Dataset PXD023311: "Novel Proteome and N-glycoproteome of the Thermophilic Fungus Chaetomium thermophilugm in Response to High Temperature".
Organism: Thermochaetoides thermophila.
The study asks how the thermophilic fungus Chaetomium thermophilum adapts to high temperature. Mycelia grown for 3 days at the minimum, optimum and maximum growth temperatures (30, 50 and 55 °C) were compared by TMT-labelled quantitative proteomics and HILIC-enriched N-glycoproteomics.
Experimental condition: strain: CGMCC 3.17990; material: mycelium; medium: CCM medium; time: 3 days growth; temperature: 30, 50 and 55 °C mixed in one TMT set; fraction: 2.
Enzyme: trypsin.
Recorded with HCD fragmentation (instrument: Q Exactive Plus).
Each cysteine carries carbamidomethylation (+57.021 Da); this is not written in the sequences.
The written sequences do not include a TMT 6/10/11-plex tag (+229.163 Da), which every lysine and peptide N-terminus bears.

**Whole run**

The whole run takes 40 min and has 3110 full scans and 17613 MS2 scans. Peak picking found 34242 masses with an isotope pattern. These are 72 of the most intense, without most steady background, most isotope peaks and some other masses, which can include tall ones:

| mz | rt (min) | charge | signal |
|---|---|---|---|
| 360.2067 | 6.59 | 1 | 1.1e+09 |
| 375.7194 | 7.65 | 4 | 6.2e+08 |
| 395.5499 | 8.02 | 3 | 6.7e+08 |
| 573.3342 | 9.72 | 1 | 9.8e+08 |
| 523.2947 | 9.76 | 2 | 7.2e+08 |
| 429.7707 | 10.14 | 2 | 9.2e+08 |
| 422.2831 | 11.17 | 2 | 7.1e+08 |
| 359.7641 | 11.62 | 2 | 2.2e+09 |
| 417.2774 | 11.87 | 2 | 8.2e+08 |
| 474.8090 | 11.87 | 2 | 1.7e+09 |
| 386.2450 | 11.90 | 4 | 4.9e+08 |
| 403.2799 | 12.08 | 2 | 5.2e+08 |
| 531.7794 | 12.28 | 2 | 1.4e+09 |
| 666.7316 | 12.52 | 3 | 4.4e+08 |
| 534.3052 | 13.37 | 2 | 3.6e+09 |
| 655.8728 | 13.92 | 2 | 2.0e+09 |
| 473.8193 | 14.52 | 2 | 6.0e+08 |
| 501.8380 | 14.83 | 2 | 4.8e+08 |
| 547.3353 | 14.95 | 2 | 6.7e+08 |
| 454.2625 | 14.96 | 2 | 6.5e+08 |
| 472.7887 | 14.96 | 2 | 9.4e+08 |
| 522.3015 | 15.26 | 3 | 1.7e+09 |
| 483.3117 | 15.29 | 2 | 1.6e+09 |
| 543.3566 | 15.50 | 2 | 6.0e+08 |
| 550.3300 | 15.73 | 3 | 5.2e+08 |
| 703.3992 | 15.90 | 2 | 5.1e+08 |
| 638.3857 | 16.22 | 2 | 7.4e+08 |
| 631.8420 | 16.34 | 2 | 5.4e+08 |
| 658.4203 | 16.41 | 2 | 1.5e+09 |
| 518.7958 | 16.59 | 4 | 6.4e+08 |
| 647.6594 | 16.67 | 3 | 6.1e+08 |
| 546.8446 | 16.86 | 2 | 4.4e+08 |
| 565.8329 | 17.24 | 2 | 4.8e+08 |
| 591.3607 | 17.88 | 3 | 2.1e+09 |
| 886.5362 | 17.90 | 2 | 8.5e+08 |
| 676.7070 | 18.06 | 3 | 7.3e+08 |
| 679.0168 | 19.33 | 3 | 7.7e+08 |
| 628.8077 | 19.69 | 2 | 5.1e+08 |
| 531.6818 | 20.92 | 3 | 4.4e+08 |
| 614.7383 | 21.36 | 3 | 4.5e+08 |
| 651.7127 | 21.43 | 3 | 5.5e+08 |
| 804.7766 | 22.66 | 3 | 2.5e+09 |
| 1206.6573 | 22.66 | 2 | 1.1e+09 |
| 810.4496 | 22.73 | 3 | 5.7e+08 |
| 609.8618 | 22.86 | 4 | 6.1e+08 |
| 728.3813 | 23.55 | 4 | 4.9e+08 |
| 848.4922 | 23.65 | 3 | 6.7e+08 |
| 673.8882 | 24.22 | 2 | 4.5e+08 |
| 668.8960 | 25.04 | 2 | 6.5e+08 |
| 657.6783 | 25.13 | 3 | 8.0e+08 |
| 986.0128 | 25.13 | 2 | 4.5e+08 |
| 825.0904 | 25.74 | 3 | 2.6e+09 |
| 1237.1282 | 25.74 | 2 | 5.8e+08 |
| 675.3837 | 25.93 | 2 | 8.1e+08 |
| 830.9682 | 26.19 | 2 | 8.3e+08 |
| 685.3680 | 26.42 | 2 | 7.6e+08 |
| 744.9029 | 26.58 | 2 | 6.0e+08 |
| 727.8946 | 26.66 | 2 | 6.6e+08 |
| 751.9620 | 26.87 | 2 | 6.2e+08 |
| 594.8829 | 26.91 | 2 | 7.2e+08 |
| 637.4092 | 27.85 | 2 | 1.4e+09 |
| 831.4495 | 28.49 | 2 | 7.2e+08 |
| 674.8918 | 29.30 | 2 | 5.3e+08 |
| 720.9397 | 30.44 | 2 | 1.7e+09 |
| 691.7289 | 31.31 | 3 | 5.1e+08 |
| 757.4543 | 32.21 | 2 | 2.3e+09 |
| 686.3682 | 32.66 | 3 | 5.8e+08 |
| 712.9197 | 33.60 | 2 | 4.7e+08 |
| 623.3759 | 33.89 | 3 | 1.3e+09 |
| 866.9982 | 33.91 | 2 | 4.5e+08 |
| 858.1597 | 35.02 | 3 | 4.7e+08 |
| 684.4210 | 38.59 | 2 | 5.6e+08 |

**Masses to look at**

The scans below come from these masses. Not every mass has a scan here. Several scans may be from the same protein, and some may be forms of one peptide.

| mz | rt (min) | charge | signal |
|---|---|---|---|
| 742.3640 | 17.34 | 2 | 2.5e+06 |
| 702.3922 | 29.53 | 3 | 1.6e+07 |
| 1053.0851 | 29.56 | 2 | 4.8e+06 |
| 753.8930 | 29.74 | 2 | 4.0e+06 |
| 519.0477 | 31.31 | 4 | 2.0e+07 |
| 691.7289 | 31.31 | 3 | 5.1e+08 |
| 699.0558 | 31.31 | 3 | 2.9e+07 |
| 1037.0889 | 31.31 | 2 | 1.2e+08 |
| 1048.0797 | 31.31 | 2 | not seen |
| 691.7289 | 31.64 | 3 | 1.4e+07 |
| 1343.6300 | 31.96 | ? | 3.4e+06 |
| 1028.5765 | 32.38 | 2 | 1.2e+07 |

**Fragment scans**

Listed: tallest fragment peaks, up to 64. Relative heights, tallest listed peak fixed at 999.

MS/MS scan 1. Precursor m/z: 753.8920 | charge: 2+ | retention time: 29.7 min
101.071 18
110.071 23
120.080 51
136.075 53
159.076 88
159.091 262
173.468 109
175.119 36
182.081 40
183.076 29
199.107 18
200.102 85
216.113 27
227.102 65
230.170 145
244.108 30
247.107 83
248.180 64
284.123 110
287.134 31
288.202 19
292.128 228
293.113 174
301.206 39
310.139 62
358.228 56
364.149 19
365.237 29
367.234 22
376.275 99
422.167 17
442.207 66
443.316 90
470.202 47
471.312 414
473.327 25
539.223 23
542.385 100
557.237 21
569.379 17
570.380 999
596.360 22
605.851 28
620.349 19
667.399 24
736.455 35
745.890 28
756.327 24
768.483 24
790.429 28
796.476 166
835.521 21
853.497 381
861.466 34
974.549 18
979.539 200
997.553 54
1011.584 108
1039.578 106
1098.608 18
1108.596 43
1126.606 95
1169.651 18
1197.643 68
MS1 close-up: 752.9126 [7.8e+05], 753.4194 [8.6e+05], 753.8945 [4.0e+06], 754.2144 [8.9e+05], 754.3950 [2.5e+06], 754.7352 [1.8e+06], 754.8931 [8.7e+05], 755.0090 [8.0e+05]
Peptide call: AGIVPEGWSAQY
How sure: secure, 99%
Peak annotations:
101.071  imm Q
136.075  imm Y
159.076  internal SA
159.091  imm W
182.081  y1
199.107  internal PE-CO
200.102  internal AQ
216.113  internal GW-CO
227.102  internal PE
230.170  cleaved tag
244.108  internal GW
284.123  internal PEG
287.134  internal SAQ
292.128  y2-H2O
293.113  y2-NH3
301.206  b1
310.139  y2
358.228  b2
364.149  y3-NH3
367.234  internal GIVP
443.316  a3
470.202  internal PEGW
471.312  b3
542.385  a4
557.237  internal PEGWS
570.380  b4
768.483  a6
796.476  b6
853.497  b7
1011.584  a8
1039.578  b8
1098.608  a9
1108.596  b9-H2O
1126.606  b9
1169.651  a10
1197.643  b10

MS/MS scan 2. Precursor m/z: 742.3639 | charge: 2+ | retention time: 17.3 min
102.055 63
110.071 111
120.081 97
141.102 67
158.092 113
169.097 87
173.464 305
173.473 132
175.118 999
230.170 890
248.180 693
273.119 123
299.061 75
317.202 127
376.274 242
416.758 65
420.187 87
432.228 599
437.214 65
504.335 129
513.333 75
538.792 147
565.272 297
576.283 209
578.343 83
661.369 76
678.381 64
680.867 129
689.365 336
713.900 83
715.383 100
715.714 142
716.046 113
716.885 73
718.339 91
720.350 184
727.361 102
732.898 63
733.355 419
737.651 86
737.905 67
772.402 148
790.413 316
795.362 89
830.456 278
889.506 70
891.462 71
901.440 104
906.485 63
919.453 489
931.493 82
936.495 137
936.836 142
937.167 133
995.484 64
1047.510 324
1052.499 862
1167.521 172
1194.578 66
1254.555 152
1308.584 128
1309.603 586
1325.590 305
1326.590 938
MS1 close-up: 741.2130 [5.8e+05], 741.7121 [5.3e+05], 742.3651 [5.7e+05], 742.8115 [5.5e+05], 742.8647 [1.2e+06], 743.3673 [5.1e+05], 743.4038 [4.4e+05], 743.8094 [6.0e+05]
Peptide call: SDGSLTEQFDR
How sure: secure, 99%
Peak annotations:
102.055  imm E
120.081  imm F
158.092  y1-NH3
175.118  y1
230.170  cleaved tag
273.119  y2-NH3
317.202  b1
420.187  y3-NH3
432.228  b2
437.214  y3
565.272  y4
576.283  b4
661.369  a5
689.365  b5
733.355  p-H2O^2+
772.402  b6-H2O
790.413  b6
795.362  y6
891.462  a7
901.440  b7-H2O
919.453  b7
995.484  y8
1047.510  b8
1052.499  y9
1167.521  y10
1194.578  b9
1309.603  b10

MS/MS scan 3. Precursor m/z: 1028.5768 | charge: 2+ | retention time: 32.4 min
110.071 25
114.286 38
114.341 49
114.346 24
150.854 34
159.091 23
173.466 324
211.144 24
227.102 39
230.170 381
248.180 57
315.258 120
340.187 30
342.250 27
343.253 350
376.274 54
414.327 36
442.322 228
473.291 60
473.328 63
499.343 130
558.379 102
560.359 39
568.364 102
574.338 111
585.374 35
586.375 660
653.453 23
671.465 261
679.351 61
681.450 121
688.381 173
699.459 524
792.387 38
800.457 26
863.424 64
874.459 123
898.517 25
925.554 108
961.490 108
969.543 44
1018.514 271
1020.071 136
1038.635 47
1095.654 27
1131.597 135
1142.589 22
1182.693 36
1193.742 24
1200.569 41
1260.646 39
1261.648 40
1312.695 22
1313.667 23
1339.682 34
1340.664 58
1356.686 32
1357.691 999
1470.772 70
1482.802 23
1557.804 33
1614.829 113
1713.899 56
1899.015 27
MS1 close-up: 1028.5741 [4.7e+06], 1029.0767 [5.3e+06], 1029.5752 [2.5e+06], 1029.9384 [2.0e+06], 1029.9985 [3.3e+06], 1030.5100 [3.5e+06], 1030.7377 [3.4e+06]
Peptide call: LVGSIPELGSWNTN[Ammonia-loss]K
How sure: favoured, 75%
Peak annotations:
159.091  imm W
211.144  internal IP
227.102  internal PE
230.170  cleaved tag
315.258  a1
340.187  internal IPE
343.253  b1
376.274  y1
414.327  a2
442.322  b2
473.291  y2
499.343  b3
558.379  a4
568.364  b4-H2O
574.338  y3
586.375  b4
671.465  a5
679.351  y10^2+
681.450  b5-H2O
688.381  y4
699.459  b5
874.459  y5
925.554  b7
961.490  y6
1018.514  y7
1020.071  p-NH3^2+
1038.635  b8
1095.654  b9
1131.597  y8
1182.693  b10
1260.646  y9
1261.648  y9 isotope
1339.682  y10-H2O
1340.664  y10-NH3
1357.691  y10
1470.772  y11
1482.802  b12
1557.804  y12
1614.829  y13
1713.899  y14

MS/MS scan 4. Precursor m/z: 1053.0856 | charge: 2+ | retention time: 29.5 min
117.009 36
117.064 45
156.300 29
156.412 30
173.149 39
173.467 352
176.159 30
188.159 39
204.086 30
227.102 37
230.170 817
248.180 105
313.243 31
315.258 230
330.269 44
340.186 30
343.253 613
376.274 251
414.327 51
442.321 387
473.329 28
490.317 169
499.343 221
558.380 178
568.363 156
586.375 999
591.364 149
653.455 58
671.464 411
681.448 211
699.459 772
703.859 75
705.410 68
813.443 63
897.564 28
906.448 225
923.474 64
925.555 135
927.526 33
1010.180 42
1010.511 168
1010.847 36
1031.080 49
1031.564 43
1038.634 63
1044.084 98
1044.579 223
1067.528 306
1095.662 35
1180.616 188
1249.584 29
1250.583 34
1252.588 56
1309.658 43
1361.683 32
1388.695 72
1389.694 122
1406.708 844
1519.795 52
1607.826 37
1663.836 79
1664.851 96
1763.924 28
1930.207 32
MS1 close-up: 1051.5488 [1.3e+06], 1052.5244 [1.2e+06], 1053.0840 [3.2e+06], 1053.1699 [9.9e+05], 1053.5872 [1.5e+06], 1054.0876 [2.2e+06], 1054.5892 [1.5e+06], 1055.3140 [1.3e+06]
Peptide call: LVGSIPELGSW[Dioxidation]NTNK
How sure: probable, 90%
Peak annotations:
227.102  internal PE
230.170  cleaved tag
315.258  a1
340.186  internal IPE
343.253  b1
376.274  y1
414.327  a2
442.321  b2
490.317  y2
499.343  b3
558.380  a4
568.363  b4-H2O
586.375  b4
591.364  y3
671.464  a5
681.448  b5-H2O
699.459  b5
703.859  y10^2+
705.410  y4
897.564  a7
906.448  y5-NH3
923.474  y5
925.555  b7
1010.511  y6
1038.634  b8
1044.084  p-H2O^2+
1044.579  p-NH3^2+
1067.528  y7
1095.662  b9
1180.616  y8
1309.658  y9
1388.695  y10-H2O
1389.694  y10-NH3
1406.708  y10
1519.795  y11
1663.836  y13
1664.851  y13 isotope

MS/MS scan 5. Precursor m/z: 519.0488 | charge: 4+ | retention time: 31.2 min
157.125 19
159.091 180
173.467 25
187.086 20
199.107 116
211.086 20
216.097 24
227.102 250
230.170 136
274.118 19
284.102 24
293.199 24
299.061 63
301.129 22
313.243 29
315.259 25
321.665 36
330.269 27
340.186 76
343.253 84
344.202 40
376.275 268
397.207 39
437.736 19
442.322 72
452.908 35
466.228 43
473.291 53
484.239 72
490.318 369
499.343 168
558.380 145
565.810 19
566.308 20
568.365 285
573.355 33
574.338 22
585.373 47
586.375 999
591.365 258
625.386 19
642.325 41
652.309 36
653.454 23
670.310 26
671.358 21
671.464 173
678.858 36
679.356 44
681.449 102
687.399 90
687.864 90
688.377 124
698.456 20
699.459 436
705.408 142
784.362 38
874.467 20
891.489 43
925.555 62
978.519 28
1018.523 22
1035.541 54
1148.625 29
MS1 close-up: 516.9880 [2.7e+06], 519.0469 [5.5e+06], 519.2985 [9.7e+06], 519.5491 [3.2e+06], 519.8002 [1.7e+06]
Compared with scan 4, the neutral mass is about 31.99 Da lighter. Recurring here: scan 4's b3, b4, b5, b7, y1, y2, y3 and y4. Moved by the same mass, divided by the ion's charge: scan 4's y5 to 891.489, y6 to 978.519, y7 to 1035.541, y8 to 1148.625, y10^2+ to 687.864.
Peptide call: LVGSIPELGSWNTNK
How sure: secure, 99%
Peak annotations:
159.091  imm W
199.107  internal PE-CO
216.097  internal NT
227.102  internal PE
230.170  cleaved tag
274.118  internal SW
301.129  internal WN
315.259  a1
340.186  internal IPE
343.253  b1
344.202  y4-H2O^2+
376.275  y1
397.207  internal PELG
437.736  y5-NH3^2+
442.322  b2
473.291  y2-NH3
484.239  internal PELGS
490.318  y2
499.343  b3
558.380  a4
565.810  y8-H2O^2+
566.308  y8-NH3^2+
568.365  b4-H2O
573.355  y3-H2O
574.338  y3-NH3
586.375  b4
591.365  y3
671.464  a5
678.858  y10-H2O^2+
679.356  y10-NH3^2+
681.449  b5-H2O
687.399  y4-H2O
687.864  y10^2+
688.377  y4-NH3
699.459  b5
705.408  y4
874.467  y5-NH3
891.489  y5
925.555  b7
978.519  y6
1018.523  y7-NH3
1035.541  y7
1148.625  y8

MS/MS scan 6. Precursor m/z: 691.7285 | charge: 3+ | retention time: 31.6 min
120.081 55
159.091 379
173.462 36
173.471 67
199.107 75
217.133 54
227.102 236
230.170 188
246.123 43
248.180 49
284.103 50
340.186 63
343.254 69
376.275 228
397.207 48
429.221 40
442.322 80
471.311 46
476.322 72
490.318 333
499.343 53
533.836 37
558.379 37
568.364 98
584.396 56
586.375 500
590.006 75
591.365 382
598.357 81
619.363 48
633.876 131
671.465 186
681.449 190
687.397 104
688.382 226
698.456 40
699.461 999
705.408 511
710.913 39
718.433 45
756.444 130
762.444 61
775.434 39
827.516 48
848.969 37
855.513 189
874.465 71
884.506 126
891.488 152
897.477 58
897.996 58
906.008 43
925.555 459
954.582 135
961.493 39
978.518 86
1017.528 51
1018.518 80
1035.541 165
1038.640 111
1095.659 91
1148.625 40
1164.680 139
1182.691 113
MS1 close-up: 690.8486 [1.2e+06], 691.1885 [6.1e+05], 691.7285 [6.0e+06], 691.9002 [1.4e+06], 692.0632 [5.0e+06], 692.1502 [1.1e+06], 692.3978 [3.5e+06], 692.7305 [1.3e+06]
Same neutral mass as scan 5, in a different charge state and at about the same time. The peaks in common include scan 5's y1, y2, y3, y4, y5, y6, y7 and y8.
Peptide call: LVGSIPELGSWNTNK
How sure: secure, 99%
Peak annotations:
159.091  imm W
199.107  internal PE-CO
227.102  internal PE
230.170  cleaved tag
340.186  internal IPE
343.254  b1
376.275  y1
397.207  internal PELG
442.322  b2
490.318  y2
499.343  b3
558.379  a4
568.364  b4-H2O
586.375  b4
591.365  y3
671.465  a5
681.449  b5-H2O
687.397  y4-H2O
688.382  y4-NH3
699.461  b5
705.408  y4
874.465  y5-NH3
891.488  y5
925.555  b7
961.493  y6-NH3
978.518  y6
1017.528  y7-H2O
1018.518  y7-NH3
1035.541  y7
1038.640  b8
1095.659  b9
1148.625  y8
1164.680  b10-H2O
1182.691  b10

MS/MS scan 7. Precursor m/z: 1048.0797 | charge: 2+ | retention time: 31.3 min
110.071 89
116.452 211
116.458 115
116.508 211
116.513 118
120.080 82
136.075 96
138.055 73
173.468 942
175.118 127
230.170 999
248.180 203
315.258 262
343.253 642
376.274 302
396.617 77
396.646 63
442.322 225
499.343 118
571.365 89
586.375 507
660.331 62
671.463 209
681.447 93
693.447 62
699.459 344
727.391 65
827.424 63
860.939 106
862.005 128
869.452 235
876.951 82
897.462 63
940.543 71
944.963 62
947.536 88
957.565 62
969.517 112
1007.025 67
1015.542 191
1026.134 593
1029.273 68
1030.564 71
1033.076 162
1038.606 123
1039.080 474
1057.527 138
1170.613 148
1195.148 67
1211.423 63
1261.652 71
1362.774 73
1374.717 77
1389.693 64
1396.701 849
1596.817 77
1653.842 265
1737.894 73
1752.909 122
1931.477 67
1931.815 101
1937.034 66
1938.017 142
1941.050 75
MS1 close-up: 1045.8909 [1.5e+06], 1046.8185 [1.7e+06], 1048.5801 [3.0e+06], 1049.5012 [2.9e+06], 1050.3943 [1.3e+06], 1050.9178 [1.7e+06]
Peptide call: unidentified

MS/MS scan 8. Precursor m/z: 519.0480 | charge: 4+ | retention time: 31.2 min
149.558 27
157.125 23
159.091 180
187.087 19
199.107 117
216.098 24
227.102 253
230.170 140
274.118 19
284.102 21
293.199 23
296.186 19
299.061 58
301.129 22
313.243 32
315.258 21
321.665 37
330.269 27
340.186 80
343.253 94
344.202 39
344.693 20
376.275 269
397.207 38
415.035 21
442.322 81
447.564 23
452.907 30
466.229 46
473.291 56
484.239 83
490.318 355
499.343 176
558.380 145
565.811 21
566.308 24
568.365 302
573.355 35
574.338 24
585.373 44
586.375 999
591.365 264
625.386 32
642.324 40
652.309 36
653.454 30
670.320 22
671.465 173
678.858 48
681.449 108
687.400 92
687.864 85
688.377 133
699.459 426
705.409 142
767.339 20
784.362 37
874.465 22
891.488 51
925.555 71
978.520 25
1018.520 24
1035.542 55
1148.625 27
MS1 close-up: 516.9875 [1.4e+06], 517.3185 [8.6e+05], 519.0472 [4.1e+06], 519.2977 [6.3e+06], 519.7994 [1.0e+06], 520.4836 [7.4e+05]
Same neutral mass as scan 6, at another charge and at about the same time. Recurring here: scan 6's y1, y2, y3, y4, y5, y6, y7 and y8.
Peptide call: LVGSIPELGSWNTNK
How sure: secure, 99%
Peak annotations:
159.091  imm W
199.107  internal PE-CO
216.098  internal NT
227.102  internal PE
230.170  cleaved tag
274.118  internal SW
296.186  y3^2+
301.129  internal WN
315.258  a1
340.186  internal IPE
343.253  b1
344.202  y4-H2O^2+
344.693  y4-NH3^2+
376.275  y1
397.207  internal PELG
442.322  b2
473.291  y2-NH3
484.239  internal PELGS
490.318  y2
499.343  b3
558.380  a4
565.811  y8-H2O^2+
566.308  y8-NH3^2+
568.365  b4-H2O
573.355  y3-H2O
574.338  y3-NH3
586.375  b4
591.365  y3
670.320  internal PELGSW
671.465  a5
678.858  y10-H2O^2+
681.449  b5-H2O
687.400  y4-H2O
687.864  y10^2+
688.377  y4-NH3
699.459  b5
705.409  y4
874.465  y5-NH3
891.488  y5
925.555  b7
978.520  y6
1018.520  y7-NH3
1035.542  y7
1148.625  y8

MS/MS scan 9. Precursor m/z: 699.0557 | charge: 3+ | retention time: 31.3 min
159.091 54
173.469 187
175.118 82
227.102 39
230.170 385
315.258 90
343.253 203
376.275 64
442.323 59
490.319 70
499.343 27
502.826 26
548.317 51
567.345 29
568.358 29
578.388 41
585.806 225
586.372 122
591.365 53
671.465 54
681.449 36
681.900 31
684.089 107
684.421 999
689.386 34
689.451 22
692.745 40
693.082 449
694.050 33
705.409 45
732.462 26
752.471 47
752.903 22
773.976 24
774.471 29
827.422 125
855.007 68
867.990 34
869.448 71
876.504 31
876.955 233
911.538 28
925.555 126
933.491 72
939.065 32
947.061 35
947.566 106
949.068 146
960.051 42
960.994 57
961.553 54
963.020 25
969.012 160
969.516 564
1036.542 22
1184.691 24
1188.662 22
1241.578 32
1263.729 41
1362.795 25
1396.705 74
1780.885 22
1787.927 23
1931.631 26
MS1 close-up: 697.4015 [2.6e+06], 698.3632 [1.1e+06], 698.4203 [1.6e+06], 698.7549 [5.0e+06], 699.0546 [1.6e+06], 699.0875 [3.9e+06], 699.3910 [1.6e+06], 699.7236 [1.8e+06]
Peptide call: unknown

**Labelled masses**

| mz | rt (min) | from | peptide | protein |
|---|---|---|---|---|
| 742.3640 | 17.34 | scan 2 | SDGSLTEQFDR | Glucoamylase (G0RZA2) |
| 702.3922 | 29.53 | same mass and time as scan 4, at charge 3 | LVGSIPELGSW[Dioxidation]NTNK | Glucoamylase (G0RZA2) |
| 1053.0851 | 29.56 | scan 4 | LVGSIPELGSW[Dioxidation]NTNK | Glucoamylase (G0RZA2) |
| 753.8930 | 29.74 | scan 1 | AGIVPEGWSAQY | Glucoamylase (G0RZA2) |
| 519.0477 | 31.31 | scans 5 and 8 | LVGSIPELGSWNTNK | Glucoamylase (G0RZA2) |
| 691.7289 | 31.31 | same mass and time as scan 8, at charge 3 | LVGSIPELGSWNTNK | Glucoamylase (G0RZA2) |
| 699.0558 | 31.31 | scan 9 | unlabelled | - |
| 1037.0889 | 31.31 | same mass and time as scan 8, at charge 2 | LVGSIPELGSWNTNK | Glucoamylase (G0RZA2) |
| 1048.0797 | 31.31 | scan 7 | unlabelled | - |
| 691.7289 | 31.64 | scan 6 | LVGSIPELGSWNTNK | Glucoamylase (G0RZA2) |
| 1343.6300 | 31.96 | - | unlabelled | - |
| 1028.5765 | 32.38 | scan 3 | LVGSIPELGSWNTN[Ammonia-loss]K (uncertain) | Glucoamylase (G0RZA2), if the peptide is right |

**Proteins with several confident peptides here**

- Scans 1, 2, 4, 5, 6 and 8: 3 peptides of Glucoamylase (CTHT_0002240, G0RZA2, Chaetomium thermophilum). These scans cover residues 465-475, 501-512 and 583-597 of its 667 residues. Scan 3 may belong here too.